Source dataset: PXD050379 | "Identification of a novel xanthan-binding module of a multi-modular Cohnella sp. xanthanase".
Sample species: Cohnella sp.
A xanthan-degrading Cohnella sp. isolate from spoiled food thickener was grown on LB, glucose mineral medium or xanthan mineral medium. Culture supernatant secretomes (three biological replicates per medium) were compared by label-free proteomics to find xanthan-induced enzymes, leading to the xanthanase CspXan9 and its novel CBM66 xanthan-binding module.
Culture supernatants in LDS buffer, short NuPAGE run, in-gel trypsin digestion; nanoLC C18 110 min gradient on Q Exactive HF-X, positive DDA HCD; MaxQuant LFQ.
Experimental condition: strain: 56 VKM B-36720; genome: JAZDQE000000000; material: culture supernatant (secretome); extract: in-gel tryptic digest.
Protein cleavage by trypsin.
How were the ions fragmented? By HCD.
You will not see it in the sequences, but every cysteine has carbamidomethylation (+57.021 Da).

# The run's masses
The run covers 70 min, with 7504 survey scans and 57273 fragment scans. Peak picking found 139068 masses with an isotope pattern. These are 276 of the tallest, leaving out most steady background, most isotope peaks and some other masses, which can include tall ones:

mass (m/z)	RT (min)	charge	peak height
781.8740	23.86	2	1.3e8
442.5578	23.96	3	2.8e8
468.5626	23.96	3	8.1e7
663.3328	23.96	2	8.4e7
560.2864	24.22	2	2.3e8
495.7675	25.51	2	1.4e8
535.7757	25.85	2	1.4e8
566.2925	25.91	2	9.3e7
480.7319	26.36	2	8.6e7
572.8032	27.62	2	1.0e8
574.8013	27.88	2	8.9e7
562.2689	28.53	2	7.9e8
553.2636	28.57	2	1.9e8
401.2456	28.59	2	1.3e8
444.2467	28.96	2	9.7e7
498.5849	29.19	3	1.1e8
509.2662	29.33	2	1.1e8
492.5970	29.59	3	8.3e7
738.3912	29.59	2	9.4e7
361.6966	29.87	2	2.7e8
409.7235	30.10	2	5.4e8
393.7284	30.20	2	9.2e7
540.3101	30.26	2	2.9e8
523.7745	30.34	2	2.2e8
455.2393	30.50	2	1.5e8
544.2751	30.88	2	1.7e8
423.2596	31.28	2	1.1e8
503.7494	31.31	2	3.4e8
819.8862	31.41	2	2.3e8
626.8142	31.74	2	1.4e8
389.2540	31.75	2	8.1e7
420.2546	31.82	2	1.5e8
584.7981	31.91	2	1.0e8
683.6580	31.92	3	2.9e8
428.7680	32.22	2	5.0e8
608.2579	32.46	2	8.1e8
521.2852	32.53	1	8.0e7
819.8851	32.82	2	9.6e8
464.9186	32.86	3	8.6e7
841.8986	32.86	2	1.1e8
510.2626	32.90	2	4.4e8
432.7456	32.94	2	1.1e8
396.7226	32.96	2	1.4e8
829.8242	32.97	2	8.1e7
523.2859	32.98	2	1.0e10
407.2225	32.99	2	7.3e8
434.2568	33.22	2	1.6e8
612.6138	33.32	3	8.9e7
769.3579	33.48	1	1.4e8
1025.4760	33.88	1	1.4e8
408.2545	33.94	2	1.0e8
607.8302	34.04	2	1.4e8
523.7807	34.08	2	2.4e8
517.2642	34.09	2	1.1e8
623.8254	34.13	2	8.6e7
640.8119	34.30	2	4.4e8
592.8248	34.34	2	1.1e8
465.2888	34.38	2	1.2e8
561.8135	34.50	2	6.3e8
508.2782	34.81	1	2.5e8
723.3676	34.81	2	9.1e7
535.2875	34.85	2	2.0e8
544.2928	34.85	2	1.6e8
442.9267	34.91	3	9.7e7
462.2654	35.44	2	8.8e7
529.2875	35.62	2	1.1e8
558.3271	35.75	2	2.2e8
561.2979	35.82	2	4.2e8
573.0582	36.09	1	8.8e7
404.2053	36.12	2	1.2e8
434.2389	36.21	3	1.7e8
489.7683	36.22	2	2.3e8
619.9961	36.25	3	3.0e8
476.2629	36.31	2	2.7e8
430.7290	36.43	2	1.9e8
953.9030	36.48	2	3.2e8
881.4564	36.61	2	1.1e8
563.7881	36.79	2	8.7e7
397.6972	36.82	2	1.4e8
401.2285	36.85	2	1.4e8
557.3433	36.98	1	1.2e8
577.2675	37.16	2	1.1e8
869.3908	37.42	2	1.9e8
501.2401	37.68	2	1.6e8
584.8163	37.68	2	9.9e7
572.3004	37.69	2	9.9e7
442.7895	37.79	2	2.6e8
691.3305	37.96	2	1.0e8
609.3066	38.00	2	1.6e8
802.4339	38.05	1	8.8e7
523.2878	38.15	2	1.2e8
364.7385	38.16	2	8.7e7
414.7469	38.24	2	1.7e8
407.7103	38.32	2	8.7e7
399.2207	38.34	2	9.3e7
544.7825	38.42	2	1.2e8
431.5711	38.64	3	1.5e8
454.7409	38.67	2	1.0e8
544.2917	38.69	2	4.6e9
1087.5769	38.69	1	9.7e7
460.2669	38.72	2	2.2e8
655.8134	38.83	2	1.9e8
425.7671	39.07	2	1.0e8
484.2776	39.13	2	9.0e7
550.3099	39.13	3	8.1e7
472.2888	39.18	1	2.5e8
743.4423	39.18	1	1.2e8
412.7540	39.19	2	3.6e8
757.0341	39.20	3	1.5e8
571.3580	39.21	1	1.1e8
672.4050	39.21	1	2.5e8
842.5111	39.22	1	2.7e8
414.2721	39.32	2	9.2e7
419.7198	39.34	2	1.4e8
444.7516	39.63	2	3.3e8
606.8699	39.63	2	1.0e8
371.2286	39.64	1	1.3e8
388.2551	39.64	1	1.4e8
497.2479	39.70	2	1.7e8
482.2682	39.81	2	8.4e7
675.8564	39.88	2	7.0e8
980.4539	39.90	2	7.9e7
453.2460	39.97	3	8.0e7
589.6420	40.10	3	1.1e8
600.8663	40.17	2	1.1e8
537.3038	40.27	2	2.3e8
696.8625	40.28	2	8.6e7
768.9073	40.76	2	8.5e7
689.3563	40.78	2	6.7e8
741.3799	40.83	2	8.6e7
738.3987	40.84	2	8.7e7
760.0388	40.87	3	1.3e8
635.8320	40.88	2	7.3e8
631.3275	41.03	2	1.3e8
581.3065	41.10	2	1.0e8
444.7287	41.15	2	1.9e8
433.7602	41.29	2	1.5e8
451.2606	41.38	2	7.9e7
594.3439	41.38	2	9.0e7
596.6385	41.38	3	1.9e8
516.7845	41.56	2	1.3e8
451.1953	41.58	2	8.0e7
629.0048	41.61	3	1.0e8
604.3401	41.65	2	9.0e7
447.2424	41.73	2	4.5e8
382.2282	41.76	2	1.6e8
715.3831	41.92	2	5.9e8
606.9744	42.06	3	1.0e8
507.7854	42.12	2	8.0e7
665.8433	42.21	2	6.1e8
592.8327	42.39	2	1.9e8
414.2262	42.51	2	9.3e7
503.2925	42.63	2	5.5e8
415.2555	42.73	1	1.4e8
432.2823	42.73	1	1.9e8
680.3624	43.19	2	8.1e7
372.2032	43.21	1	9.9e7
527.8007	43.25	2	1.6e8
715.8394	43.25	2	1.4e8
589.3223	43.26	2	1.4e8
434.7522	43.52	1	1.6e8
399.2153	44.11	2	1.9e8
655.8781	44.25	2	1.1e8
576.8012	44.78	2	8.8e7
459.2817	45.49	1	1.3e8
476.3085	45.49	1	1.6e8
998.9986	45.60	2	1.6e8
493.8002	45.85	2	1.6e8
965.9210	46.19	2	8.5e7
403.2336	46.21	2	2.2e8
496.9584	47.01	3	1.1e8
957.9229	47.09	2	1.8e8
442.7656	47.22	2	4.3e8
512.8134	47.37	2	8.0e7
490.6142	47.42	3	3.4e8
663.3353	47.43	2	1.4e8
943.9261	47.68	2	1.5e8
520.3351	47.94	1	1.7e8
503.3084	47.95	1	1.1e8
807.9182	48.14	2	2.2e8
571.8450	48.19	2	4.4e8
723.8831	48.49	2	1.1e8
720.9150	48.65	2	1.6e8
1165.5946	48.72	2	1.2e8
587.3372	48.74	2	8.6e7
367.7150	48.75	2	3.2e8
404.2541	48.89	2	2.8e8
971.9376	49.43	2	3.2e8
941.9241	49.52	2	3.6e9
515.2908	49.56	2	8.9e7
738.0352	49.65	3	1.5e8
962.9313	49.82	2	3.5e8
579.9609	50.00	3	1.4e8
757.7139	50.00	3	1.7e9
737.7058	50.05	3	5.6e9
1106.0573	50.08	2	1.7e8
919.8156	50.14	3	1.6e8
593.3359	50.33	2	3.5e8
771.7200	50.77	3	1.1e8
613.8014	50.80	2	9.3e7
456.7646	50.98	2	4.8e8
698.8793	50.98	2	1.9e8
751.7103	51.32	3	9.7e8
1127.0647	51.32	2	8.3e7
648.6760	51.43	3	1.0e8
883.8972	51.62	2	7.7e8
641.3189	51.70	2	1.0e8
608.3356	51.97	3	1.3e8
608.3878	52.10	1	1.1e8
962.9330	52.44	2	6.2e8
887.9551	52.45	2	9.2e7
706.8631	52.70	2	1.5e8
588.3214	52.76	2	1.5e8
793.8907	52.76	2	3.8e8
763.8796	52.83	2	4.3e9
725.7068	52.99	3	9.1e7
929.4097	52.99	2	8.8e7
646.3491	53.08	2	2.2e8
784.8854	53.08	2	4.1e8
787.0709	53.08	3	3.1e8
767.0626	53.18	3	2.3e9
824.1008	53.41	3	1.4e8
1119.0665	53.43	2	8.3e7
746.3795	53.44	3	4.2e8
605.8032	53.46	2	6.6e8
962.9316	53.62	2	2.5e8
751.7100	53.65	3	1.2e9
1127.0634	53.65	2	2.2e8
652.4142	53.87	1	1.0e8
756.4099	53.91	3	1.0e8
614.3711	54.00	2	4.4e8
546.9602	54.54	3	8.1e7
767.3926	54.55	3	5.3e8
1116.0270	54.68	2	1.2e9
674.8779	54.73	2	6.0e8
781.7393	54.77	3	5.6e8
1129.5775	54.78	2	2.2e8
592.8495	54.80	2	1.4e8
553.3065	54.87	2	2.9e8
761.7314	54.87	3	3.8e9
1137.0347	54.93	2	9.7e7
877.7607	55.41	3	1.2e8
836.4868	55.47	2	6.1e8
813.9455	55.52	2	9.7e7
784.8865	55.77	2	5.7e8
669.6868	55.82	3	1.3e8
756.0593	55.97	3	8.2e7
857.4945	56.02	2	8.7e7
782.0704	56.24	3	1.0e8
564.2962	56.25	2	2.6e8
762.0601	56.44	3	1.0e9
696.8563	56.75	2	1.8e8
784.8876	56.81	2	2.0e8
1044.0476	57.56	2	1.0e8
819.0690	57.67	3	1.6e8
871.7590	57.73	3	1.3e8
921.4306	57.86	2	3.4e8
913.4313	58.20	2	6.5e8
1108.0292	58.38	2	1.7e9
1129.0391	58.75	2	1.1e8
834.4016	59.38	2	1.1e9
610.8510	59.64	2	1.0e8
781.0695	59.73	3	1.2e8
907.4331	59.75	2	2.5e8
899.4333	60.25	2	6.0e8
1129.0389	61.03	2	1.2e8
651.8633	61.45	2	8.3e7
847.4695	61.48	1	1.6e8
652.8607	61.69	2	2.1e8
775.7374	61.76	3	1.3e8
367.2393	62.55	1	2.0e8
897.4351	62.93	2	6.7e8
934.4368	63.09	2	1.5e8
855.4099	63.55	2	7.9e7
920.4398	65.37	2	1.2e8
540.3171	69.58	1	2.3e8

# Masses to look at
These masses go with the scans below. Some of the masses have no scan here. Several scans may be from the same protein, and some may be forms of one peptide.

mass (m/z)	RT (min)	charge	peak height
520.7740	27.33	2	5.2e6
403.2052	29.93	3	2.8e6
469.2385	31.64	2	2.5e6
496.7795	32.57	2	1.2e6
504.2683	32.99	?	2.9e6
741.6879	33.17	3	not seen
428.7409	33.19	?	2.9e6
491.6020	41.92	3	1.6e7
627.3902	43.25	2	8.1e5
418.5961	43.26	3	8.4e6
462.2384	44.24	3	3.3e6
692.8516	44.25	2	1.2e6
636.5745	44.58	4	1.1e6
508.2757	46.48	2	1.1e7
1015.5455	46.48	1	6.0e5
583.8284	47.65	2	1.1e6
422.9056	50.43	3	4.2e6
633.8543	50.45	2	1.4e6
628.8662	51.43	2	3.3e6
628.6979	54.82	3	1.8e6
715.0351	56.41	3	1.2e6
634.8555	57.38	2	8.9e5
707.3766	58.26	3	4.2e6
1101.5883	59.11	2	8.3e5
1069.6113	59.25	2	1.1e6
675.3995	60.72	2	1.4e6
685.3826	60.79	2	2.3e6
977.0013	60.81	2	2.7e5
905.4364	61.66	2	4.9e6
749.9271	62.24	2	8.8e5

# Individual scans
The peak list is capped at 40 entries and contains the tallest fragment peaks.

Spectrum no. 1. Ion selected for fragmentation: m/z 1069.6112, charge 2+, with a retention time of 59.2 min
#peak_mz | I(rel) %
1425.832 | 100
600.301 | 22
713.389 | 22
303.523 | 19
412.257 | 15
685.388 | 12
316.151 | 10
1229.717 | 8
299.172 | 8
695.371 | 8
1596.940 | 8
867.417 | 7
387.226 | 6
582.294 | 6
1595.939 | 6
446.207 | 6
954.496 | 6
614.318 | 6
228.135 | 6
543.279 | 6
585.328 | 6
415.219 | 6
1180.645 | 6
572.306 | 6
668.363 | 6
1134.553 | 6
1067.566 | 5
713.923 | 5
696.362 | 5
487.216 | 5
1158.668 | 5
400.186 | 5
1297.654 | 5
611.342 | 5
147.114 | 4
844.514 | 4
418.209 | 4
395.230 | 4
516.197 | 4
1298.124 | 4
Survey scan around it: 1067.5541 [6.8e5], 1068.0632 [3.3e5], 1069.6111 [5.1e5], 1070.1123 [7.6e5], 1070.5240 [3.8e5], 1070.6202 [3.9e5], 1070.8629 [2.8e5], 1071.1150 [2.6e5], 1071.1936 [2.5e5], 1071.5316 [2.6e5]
Proposed sequence: LSDVQGIPVATNVATAELLVK
Certainty: 90%
Annotation:
y14	1425.832
b6	600.301
b7	713.389
a7	685.388
b3	316.151
y12	1229.717
internal-QGI	299.172
b7-H2O	695.371
y16 13C	1596.940
a4	387.226
b6-H2O	582.294
y16	1595.939
internal-VQ	228.135
b5	543.279
b4	415.219
a6	572.306
b7-NH3	696.362
y11	1158.668
internal-DVQG	400.186
y1	147.114
y8	844.514

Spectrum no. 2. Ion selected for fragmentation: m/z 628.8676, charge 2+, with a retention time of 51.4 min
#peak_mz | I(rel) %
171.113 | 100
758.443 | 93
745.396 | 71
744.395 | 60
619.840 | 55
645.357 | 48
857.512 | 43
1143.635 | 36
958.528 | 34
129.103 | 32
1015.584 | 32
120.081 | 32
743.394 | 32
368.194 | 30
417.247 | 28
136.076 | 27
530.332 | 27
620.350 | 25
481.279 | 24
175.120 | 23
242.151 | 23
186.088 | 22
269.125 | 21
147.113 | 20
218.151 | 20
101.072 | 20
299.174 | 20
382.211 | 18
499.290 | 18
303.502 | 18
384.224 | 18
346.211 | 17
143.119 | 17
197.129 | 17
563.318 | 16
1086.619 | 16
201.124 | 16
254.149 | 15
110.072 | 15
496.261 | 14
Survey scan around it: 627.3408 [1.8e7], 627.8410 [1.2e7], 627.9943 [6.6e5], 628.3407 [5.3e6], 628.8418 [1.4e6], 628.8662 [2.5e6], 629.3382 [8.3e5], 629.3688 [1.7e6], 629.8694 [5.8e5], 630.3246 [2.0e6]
Proposed sequence: no peptide assigned

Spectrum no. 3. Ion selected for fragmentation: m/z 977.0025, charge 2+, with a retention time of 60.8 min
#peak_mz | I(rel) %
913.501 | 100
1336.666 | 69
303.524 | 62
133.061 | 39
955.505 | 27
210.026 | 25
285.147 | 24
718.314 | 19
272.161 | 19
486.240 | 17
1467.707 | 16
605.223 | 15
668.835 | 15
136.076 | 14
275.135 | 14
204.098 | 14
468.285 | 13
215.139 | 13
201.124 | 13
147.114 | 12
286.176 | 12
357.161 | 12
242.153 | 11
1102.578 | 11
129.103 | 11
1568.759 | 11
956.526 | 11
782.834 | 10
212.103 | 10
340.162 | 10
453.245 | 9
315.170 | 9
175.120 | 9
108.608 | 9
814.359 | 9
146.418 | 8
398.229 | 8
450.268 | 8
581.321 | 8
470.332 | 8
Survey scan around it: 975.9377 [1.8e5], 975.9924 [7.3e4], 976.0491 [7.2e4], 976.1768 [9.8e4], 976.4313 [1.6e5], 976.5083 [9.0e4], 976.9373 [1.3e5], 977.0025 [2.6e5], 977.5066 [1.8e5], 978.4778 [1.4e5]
Proposed sequence: unknown

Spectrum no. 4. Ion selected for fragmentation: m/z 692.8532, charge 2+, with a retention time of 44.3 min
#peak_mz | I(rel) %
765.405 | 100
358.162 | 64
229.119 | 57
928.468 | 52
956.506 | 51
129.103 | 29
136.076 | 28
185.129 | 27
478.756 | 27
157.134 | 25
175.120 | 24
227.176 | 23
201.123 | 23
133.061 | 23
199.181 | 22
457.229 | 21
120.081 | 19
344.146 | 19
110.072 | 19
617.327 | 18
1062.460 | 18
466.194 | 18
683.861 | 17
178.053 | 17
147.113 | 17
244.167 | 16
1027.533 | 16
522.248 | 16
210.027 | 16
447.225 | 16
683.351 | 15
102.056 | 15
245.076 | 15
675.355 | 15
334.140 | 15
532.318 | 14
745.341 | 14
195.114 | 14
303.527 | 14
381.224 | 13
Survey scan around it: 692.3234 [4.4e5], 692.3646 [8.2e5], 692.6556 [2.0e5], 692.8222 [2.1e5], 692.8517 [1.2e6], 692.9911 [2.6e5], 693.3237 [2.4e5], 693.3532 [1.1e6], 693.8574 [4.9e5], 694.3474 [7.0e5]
Proposed sequence: LDEVYPWTHPK
Certainty: 99%
Annotation:
y6	765.405
b3	358.162
b2	229.119
y7	928.468
y1-H2O	129.103
imm(Y)	136.076
a2	201.123
b4	457.229
internal-DEV	344.146
imm(H)	110.072
y1	147.113
y2	244.167
y8	1027.533
internal-PWTH	522.248
imm(E)	102.056
internal-DE	245.076
y3	381.224

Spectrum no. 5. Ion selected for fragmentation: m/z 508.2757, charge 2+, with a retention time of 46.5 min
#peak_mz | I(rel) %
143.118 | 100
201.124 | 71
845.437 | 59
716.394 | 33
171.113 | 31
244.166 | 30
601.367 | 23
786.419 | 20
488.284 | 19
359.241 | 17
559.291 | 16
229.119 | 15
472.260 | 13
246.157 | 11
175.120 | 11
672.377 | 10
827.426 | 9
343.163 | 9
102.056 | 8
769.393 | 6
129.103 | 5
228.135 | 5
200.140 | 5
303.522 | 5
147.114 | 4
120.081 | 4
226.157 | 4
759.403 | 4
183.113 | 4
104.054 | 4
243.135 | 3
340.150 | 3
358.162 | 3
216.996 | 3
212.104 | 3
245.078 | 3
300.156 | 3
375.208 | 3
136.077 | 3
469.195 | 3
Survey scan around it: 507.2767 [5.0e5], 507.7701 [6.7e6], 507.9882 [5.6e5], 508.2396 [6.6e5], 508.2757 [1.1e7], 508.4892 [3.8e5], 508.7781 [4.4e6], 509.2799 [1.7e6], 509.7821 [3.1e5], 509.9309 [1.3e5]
Proposed sequence: GIEDLELAR
Certainty: 99%
Annotation:
a2	143.118
internal-DL-CO	201.124
y7	845.437
y6	716.394
b2	171.113
y5	601.367
y4	488.284
y3	359.241
internal-DL	229.119
y2	246.157
y1	175.120
y7-H2O	827.426
imm(E)	102.056
internal-IE	243.135
internal-IED-H2O	340.150
internal-IED	358.162
internal-ED	245.078
b3	300.156

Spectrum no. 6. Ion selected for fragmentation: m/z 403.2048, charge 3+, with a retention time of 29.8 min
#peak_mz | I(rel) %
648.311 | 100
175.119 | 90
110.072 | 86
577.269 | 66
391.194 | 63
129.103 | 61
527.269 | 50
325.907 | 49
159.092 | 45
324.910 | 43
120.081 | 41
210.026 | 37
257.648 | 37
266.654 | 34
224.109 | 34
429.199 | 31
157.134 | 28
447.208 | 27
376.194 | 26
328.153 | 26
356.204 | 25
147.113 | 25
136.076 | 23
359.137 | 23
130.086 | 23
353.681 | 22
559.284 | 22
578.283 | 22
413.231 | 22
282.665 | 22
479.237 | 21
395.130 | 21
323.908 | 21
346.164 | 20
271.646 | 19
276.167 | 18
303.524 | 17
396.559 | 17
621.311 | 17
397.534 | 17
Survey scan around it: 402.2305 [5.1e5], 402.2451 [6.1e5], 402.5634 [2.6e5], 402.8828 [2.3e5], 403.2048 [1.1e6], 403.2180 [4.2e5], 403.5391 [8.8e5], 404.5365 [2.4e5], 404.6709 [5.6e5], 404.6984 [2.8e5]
Proposed sequence: HAHTLAWSER
Certainty: 99%
Annotation:
y5	648.311
y1	175.119
imm(H)	110.072
y4	577.269
y3	391.194
imm(W)	159.092
b4^2+	224.109
b4-H2O	429.199
b4	447.208
b3-H2O	328.153
b3	346.164
b5-H2O^2+	271.646
precursor-NH3^3+	397.534

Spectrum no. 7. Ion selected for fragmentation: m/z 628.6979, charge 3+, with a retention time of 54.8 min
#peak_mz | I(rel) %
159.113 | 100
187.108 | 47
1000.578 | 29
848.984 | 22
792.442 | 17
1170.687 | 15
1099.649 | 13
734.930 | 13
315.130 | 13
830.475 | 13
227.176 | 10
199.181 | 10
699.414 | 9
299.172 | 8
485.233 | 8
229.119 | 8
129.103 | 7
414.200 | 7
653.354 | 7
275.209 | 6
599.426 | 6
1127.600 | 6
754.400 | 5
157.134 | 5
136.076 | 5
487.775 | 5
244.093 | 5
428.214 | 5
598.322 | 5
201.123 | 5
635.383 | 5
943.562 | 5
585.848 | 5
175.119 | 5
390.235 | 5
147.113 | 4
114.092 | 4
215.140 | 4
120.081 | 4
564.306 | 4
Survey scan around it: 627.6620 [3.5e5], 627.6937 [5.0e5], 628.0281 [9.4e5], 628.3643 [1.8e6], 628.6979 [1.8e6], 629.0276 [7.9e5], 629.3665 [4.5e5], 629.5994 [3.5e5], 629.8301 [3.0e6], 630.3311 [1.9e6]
Proposed sequence: SVLDAGAVAVGLGGNLVDKK picked at isotope +1
Certainty: 99%
Annotation:
a2	159.113
b2	187.108
y10	1000.578
y18^2+	848.984
y17^2+	792.442
y12	1170.687
y11	1099.649
y16^2+	734.930
internal-DAGA	315.130
y8	830.475
y15^2+	699.414
internal-AGAV	299.172
internal-LD	229.119
y1-H2O	129.103
y2	275.209
internal-DAG	244.093
internal-LD-CO	201.123
y13^2+	635.383
y9	943.562
y12^2+	585.848
y3	390.235
y1	147.113

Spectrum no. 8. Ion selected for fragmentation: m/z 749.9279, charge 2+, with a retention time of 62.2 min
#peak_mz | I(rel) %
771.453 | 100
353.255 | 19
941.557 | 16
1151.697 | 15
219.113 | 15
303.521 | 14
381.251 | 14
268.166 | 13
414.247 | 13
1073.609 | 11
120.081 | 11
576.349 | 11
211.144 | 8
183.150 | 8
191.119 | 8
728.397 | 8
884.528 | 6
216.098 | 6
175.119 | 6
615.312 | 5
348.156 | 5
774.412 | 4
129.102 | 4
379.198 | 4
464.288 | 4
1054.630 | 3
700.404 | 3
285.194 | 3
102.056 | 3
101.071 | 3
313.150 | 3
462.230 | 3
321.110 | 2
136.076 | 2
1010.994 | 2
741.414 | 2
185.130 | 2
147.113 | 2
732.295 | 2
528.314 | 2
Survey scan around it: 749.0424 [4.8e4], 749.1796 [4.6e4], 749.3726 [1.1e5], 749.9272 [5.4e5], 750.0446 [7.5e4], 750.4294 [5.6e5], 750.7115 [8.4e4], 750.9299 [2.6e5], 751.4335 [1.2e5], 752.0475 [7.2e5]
Proposed sequence: FAEPLGIPFIPAAR
Certainty: 99%
Annotation:
y7	771.453
y9	941.557
y11	1151.697
b2	219.113
internal-PLGI	381.251
internal-PLG	268.166
y4	414.247
imm(F)	120.081
y11^2+	576.349
internal-PL	211.144
internal-PL-CO	183.150
a2	191.119
b7	728.397
y8	884.528
y1	175.119
b6	615.312
b3	348.156
y10	1054.630
a7	700.404
imm(E)	102.056
precursor-NH3^2+	741.414

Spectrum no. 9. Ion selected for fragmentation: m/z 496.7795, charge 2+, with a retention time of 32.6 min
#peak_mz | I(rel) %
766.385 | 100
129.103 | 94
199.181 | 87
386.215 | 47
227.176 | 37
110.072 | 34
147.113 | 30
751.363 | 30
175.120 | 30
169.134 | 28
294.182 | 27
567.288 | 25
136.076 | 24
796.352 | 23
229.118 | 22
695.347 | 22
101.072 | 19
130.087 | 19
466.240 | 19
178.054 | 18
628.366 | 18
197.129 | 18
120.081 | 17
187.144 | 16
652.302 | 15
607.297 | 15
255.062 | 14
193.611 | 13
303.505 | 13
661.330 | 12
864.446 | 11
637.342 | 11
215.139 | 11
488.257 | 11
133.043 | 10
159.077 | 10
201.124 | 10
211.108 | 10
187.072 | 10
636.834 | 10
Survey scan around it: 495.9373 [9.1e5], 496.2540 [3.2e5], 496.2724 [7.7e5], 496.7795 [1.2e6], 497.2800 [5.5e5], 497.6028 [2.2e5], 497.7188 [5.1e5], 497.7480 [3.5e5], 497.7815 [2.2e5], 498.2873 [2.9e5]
Proposed sequence: KLVADGDFK
Certainty: 90%
Annotation:
y1-H2O	129.103
y1	147.113
y7	751.363
y2	294.182
y1-NH3	130.087
imm(F)	120.081
y6	652.302
y8	864.446
precursor-NH3^2+	488.257

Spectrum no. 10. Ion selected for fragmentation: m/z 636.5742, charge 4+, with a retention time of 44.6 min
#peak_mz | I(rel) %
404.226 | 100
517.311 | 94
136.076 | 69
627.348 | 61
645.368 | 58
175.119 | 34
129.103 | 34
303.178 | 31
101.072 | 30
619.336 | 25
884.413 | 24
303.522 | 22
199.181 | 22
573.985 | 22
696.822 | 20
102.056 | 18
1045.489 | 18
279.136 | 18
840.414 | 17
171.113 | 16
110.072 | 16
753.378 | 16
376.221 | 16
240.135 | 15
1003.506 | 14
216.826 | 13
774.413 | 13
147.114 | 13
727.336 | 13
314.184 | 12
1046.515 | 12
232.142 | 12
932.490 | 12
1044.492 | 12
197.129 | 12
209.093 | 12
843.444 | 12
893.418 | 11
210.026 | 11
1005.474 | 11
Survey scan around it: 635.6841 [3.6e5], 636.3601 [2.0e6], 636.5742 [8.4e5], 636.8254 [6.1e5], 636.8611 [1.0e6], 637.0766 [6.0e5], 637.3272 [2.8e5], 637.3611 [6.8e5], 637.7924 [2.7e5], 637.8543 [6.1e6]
Proposed sequence: unidentified

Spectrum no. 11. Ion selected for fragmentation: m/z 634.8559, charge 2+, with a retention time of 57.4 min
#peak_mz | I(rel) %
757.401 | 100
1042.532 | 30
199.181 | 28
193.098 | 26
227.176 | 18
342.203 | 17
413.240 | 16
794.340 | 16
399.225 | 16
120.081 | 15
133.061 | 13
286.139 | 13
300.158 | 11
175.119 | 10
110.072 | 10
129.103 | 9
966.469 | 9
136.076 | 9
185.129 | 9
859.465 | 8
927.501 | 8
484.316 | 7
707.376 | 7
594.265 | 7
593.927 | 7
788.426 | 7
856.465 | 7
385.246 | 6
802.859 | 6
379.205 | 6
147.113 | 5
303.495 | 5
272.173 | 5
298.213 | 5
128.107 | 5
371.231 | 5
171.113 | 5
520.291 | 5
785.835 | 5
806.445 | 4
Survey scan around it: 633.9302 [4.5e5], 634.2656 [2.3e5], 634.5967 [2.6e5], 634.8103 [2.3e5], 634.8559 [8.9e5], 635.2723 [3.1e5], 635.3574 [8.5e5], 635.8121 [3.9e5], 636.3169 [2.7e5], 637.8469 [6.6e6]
Proposed sequence: LLDAVPWEIGR
Certainty: 99%
Annotation:
y6	757.401
y9	1042.532
a2	199.181
b2	227.176
b3	342.203
b4	413.240
internal-LDAV	399.225
internal-DAV	286.139
internal-LDA	300.158
y1	175.119
y8	927.501
y7	856.465
a4	385.246
y6^2+	379.205
internal-AV	171.113

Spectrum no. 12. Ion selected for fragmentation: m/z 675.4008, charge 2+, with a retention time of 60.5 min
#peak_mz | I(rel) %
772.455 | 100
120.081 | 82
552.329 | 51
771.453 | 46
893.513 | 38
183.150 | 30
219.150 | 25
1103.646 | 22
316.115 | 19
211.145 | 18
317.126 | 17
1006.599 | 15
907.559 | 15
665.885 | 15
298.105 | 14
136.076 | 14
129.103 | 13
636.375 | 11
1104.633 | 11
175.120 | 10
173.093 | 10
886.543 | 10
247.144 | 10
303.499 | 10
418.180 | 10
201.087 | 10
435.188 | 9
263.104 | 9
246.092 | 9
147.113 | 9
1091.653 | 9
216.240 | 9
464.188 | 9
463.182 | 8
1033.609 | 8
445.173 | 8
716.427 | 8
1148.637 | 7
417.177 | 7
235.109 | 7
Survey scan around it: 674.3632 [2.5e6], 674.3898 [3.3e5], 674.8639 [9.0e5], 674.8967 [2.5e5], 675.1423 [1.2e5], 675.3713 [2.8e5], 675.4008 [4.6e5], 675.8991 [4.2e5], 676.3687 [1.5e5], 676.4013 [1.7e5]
Proposed sequence: VFPLGSLGVGYLK
Certainty: 99%
Annotation:
imm(F)	120.081
y11^2+	552.329
b8	771.453
y9	893.513
internal-PL-CO	183.150
a2	219.150
y11	1103.646
internal-PL	211.145
y10	1006.599
imm(Y)	136.076
y1-H2O	129.103
y6	636.375
b2	247.144
y1	147.113

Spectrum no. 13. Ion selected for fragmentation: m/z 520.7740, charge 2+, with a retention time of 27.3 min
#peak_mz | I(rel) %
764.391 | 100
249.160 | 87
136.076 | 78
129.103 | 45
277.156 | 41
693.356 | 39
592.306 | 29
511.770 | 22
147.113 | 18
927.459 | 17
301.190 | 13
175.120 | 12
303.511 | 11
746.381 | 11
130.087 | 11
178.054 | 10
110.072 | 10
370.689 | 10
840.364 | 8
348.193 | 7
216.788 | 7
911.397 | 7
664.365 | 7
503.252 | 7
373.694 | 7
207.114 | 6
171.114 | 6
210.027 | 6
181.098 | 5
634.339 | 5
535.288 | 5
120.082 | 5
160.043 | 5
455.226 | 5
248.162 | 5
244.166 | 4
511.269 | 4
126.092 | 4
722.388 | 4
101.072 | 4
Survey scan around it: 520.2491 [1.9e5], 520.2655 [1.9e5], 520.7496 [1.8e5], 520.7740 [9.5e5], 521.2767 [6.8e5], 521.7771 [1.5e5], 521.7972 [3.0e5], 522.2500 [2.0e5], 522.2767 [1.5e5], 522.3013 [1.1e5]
Proposed sequence: LYATGTTGTR
Certainty: 99%
Annotation:
y8	764.391
a2	249.160
imm(Y)	136.076
b2	277.156
y7	693.356
y6	592.306
precursor-H2O^2+	511.770
y9	927.459
y1	175.120
y8-H2O	746.381
b3	348.193
y8-H2O^2+	373.694
y5	535.288
y9-H2O^2+	455.226

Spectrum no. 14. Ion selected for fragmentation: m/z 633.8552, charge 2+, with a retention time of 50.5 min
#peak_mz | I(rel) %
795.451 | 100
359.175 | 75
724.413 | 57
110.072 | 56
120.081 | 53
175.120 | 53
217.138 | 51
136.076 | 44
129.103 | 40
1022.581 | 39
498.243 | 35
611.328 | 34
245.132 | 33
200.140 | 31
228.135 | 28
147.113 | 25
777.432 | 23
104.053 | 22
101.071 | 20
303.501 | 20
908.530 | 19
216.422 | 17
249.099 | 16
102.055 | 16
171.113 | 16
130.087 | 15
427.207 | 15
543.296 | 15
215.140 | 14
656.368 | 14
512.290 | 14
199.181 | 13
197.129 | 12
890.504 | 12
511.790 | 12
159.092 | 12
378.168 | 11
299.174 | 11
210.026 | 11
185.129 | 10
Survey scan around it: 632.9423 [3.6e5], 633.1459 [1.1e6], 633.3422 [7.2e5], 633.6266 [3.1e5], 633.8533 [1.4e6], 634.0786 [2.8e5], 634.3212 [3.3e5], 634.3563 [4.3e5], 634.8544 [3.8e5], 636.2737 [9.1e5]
Proposed sequence: MLNIALIAHDR
Certainty: 99%
Annotation:
y7	795.451
b3	359.175
y6	724.413
imm(H)	110.072
y1	175.120
a2	217.138
y9	1022.581
y4	498.243
y5	611.328
b2	245.132
internal-LN-CO	200.140
internal-LN	228.135
y7-H2O	777.432
imm(M)	104.053
y8	908.530
y3	427.207
b5	543.296
y9^2+ 13C	512.290
y9^2+	511.790
internal-NIA	299.174
internal-IA	185.129

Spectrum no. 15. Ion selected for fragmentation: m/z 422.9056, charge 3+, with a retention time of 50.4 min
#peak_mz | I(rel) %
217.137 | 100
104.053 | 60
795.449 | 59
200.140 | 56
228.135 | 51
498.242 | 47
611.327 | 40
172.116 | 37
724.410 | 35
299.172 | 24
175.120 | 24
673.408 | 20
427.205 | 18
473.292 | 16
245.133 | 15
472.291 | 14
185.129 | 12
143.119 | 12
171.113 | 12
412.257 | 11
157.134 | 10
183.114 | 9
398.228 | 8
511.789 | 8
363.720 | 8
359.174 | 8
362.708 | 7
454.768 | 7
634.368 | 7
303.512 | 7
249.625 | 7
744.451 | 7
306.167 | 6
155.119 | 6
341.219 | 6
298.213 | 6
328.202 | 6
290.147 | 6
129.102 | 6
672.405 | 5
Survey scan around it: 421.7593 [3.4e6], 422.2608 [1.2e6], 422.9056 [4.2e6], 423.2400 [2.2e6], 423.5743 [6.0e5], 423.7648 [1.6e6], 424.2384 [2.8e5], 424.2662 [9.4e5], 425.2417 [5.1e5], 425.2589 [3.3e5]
The same neutral mass as scan 14, in a different charge state and at about the same time. Recurring here: that scan's b3, y1, y3, y4, y5, y6, y7 and y9^2+.
Proposed sequence: MLNIALIAHDR
Certainty: 99%
Annotation:
a2	217.137
imm(M)	104.053
y7	795.449
internal-LN-CO	200.140
internal-LN	228.135
y4	498.242
y5	611.327
y6	724.410
internal-NIA	299.172
y1	175.120
y3	427.205
b2	245.133
internal-IA	185.129
internal-LNIA	412.257
internal-IA-CO	157.134
y7^2+	398.228
y9^2+	511.789
b3	359.174
y6^2+	362.708
y8^2+	454.768
y4^2+	249.625
y5^2+	306.167
internal-LNI	341.219
internal-IAL	298.213
y2	290.147

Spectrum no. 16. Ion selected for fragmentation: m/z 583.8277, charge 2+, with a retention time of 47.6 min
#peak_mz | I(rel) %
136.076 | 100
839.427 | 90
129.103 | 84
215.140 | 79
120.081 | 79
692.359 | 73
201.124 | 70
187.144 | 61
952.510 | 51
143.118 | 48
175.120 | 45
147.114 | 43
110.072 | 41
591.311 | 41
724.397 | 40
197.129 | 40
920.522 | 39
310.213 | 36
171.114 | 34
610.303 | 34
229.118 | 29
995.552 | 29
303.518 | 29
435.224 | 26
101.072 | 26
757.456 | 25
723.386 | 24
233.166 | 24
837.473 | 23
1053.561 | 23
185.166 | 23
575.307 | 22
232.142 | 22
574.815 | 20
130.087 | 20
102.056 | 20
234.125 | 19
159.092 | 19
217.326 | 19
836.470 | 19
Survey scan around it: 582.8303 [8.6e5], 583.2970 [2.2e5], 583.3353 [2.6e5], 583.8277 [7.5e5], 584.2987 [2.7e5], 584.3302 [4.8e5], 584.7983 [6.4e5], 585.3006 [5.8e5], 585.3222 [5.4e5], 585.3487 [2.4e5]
Proposed sequence: ITIFTGVSGSGK
Certainty: 99%
Annotation:
y9	839.427
y1-H2O	129.103
b2	215.140
imm(F)	120.081
y8	692.359
a2	187.144
y10	952.510
y1	147.114
y7	591.311
b2-H2O	197.129
b3-H2O	310.213
y5	435.224
y11	1053.561
precursor-NH3^2+	575.307
precursor-H2O^2+	574.815
y1-NH3	130.087

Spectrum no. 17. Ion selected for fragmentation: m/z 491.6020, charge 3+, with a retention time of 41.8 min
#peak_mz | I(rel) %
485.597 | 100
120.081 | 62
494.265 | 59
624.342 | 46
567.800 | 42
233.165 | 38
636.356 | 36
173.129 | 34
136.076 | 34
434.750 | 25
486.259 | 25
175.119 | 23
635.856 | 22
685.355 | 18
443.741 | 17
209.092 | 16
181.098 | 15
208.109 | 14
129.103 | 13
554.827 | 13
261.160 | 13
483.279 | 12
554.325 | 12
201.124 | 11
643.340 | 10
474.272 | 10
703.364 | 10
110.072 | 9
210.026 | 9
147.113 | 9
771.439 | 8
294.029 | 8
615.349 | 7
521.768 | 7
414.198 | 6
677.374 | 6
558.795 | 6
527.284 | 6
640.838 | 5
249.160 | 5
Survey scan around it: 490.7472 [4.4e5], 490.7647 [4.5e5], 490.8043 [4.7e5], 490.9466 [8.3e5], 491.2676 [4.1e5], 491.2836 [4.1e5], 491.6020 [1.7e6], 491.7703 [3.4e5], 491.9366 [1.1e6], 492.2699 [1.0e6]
Proposed sequence: QPLFTSRPELER
Certainty: 99%
Annotation:
precursor-H2O^3+	485.597
imm(F)	120.081
y8^2+	494.265
y10^2+	624.342
y9^2+	567.800
internal-LF-CO	233.165
y1	175.119
y7^2+	443.741
b2-NH3	209.092
b2-H2O	208.109
internal-LF	261.160
y5	643.340
y9-H2O^2+	558.795
b11-H2O^2+	640.838

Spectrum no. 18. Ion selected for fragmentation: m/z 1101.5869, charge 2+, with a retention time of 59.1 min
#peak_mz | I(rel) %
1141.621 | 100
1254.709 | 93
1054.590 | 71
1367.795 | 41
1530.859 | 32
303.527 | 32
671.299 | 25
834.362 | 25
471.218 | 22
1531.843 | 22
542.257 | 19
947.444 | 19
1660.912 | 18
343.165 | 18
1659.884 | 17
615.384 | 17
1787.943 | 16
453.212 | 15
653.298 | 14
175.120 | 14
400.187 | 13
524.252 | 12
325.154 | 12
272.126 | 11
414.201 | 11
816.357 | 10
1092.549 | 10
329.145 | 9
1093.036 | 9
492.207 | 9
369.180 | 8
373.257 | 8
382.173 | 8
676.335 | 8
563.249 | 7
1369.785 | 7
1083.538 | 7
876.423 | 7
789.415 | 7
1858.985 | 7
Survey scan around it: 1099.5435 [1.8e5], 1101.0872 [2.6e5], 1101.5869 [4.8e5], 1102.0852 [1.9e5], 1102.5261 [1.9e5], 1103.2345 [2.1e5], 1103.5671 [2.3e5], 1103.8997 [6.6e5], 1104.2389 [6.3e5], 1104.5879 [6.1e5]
Proposed sequence: EAAAAGAEYIISPNLDLEVVR picked at isotope +1
Certainty: 99%
Annotation:
y10	1141.621
y11	1254.709
y9	1054.590
y12	1367.795
y13	1530.859
b8	671.299
b9	834.362
b6	471.218
b7	542.257
b10	947.444
b4	343.165
y14	1659.884
y5	615.384
y16	1787.943
b6-H2O	453.212
b8-H2O	653.298
y1	175.120
b7-H2O	524.252
b4-H2O	325.154
b3	272.126
b5	414.201
b9-H2O	816.357
precursor-NH3^2+	1092.549
internal-AGAE	329.145
y3	373.257
y17	1858.985

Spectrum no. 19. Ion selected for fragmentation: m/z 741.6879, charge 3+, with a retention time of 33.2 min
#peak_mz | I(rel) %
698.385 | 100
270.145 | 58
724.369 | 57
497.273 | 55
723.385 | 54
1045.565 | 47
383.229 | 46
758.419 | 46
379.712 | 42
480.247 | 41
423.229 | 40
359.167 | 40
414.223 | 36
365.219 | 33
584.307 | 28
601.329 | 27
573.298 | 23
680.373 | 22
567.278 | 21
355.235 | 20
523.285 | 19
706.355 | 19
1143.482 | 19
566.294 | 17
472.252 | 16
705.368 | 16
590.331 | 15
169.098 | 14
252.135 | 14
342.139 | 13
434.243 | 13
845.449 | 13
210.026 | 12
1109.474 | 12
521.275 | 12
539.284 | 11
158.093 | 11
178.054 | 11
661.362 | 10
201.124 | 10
Proposed sequence: none found

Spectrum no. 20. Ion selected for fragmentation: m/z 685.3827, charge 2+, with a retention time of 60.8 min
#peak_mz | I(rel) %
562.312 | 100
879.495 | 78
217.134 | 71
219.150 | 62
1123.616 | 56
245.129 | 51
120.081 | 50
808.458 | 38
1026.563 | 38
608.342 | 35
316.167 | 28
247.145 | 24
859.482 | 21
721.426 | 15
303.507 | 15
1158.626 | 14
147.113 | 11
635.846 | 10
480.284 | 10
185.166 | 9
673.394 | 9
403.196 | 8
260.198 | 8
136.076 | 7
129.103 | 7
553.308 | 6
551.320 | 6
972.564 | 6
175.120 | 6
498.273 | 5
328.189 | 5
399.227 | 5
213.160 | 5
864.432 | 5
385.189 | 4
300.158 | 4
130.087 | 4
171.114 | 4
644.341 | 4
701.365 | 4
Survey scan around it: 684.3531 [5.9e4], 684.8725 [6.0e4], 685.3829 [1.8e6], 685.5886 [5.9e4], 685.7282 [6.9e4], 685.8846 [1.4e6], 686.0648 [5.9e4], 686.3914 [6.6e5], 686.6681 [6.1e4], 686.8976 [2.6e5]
Proposed sequence: VFPFASLGAGYLK
Certainty: 99%
Annotation:
y9	879.495
internal-FP-CO	217.134
a2	219.150
y11	1123.616
internal-FP	245.129
imm(F)	120.081
y8	808.458
y10	1026.563
y6	608.342
internal-PFA	316.167
b2	247.145
y7	721.426
y1	147.113
y12^2+	635.846
y4	480.284
internal-PFAS	403.196
y2	260.198
imm(Y)	136.076
y1-H2O	129.103
y11-H2O^2+	553.308
y5	551.320
y1-NH3	130.087
internal-LG	171.114

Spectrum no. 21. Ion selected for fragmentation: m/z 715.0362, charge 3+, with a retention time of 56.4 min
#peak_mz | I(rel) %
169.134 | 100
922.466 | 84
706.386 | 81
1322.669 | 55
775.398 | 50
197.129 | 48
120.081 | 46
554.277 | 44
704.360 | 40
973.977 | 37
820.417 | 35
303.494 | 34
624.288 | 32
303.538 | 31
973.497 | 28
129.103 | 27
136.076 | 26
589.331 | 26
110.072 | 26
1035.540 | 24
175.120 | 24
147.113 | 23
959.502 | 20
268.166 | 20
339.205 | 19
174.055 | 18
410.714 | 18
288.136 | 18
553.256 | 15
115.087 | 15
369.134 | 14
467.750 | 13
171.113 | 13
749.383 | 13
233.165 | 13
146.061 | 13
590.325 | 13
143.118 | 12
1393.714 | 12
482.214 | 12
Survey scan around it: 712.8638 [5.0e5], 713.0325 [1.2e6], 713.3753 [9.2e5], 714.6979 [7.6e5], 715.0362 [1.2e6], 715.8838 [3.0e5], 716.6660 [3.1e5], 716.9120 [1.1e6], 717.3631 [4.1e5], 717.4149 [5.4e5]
Proposed sequence: none found

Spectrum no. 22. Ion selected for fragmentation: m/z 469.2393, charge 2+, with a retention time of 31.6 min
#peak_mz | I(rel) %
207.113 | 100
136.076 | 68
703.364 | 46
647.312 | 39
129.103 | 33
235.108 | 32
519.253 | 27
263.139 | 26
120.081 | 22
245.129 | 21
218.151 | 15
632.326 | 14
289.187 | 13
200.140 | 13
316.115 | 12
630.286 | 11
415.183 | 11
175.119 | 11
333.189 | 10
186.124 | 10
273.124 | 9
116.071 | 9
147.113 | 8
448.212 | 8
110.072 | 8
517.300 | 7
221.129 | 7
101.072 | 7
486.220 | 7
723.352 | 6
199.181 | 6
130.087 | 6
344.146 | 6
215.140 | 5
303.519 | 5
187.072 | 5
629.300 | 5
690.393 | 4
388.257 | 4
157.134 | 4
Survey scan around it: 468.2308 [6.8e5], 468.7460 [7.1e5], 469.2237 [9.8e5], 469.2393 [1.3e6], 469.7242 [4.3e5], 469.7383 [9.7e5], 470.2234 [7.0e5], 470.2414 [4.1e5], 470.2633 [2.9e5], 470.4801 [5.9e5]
Proposed sequence: AYADEVAKA
Certainty: 99%
Annotation:
a2	207.113
imm(Y)	136.076
y7	703.364
b2	235.108
y2	218.151
y6	632.326
y3	289.187
y2-H2O	200.140
internal-ADE	316.115
internal-ADEV	415.183
y5	517.300
internal-DEV	344.146
internal-AD	187.072
y4	388.257

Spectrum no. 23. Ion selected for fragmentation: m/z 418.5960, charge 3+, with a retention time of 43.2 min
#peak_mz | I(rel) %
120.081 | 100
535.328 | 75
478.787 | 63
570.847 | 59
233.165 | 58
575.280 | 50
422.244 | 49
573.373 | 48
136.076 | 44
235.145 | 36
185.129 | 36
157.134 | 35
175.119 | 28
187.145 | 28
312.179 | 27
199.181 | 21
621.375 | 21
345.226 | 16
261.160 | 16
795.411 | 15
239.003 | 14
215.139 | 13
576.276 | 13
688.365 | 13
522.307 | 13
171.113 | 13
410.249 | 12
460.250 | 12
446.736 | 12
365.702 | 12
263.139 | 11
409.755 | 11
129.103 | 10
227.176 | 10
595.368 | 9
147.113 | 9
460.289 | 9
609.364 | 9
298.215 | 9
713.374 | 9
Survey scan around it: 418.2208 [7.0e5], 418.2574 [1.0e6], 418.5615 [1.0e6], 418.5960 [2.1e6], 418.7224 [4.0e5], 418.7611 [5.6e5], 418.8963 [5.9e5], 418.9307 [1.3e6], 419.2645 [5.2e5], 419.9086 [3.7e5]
Proposed sequence: IAIIIGSTRPGR
Certainty: 99%
Annotation:
y10^2+	535.328
y9^2+	478.787
y11^2+	570.847
y8^2+	422.244
b2	185.129
a2	157.134
y1	175.119
y7^2+	365.702
b3	298.215
y7-NH3	713.374

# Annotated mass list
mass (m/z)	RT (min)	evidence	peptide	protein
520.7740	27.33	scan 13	LYATGTTGTR	a variant or close relative of mgsA
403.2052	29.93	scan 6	HAHTLAWSER	NAD(P)H-dependent oxidoreductase (A0ABT6TQ89)
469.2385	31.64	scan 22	AYADEVAKA	Bifunctional 4-hydroxy-2-oxoglutarate aldolase/2-dehydro-3-deoxy-phosphogluconate aldolase (A0ABT6TNF5)
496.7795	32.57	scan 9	KLVADGDFK	Bifunctional 4-hydroxy-2-oxoglutarate aldolase/2-dehydro-3-deoxy-phosphogluconate aldolase (A0ABT6TNF5)
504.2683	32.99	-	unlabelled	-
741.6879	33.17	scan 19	unlabelled	-
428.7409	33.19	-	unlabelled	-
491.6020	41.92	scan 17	QPLFTSRPELER	spoIIAB
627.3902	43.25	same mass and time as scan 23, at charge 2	IAIIIGSTRPGR	NAD(P)H-dependent oxidoreductase (A0ABT6TQ89)
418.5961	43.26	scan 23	IAIIIGSTRPGR	NAD(P)H-dependent oxidoreductase (A0ABT6TQ89)
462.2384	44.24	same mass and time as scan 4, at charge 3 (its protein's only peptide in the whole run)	LDEVYPWTHPK	Secondary thiamine-phosphate synthase enzyme YjbQ (A0ABT6TK67) (rests on one peptide)
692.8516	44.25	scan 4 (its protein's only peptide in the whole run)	LDEVYPWTHPK	Secondary thiamine-phosphate synthase enzyme YjbQ (A0ABT6TK67) (rests on one peptide)
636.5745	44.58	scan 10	unlabelled	-
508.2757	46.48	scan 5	GIEDLELAR	spoIIAB
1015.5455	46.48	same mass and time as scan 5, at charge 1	GIEDLELAR	spoIIAB
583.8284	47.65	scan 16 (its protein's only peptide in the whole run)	ITIFTGVSGSGK	UvrABC system protein A (A0A3D9JUH8) (rests on one peptide)
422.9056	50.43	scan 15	MLNIALIAHDR	mgsA
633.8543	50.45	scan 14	MLNIALIAHDR	mgsA
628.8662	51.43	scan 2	unlabelled	-
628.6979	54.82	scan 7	SVLDAGAVAVGLGGNLVDKK picked at isotope +1	Bifunctional 4-hydroxy-2-oxoglutarate aldolase/2-dehydro-3-deoxy-phosphogluconate aldolase (A0ABT6TNF5)
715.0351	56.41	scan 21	unlabelled	-
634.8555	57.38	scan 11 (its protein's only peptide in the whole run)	LLDAVPWEIGR	lpdA (rests on one peptide)
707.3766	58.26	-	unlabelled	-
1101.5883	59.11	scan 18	EAAAAGAEYIISPNLDLEVVR picked at isotope +1	Bifunctional 4-hydroxy-2-oxoglutarate aldolase/2-dehydro-3-deoxy-phosphogluconate aldolase (A0ABT6TNF5)
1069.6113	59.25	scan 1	LSDVQGIPVATNVATAELLVK	mgsA
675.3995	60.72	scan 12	VFPLGSLGVGYLK	Bifunctional 4-hydroxy-2-oxoglutarate aldolase/2-dehydro-3-deoxy-phosphogluconate aldolase (A0ABT6TNF5)
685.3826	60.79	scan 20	VFPFASLGAGYLK	a variant or close relative of Bifunctional 4-hydroxy-2-oxoglutarate aldolase/2-dehydro-3-deoxy-phosphogluconate aldolase (A0ABT6TNF5)
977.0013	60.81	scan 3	unlabelled	-
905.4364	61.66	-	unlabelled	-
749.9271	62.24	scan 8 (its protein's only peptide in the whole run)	FAEPLGIPFIPAAR	YqeG family HAD IIIA-type phosphatase (A0ABT6TIQ4) (rests on one peptide)

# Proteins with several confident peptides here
- Scans 1, 13, 14 and 15: 3 peptides of Methylglyoxal synthase (mgsA, A0ABT6THU2, Cohnella hashimotonis) or of its close relatives.
- Scans 5 and 17: 2 peptides of Anti-sigma F factor (spoIIAB, A0A3D9I099, Cohnella phaseoli). These scans cover residues 87-107 of its 148 residues.
- Scans 6 and 23: 2 peptides of NAD(P)H-dependent oxidoreductase (KB449_28545, A0ABT6TQ89, Cohnella hashimotonis). These scans cover residues 4-15 and 62-71 of its 185 residues.
- Scans 7, 9, 12, 18, 20 and 22: 6 peptides of Bifunctional 4-hydroxy-2-oxoglutarate aldolase/2-dehydro-3-deoxy-phosphogluconate aldolase (KB449_20960, A0ABT6TNF5, Cohnella hashimotonis) or of its close relatives.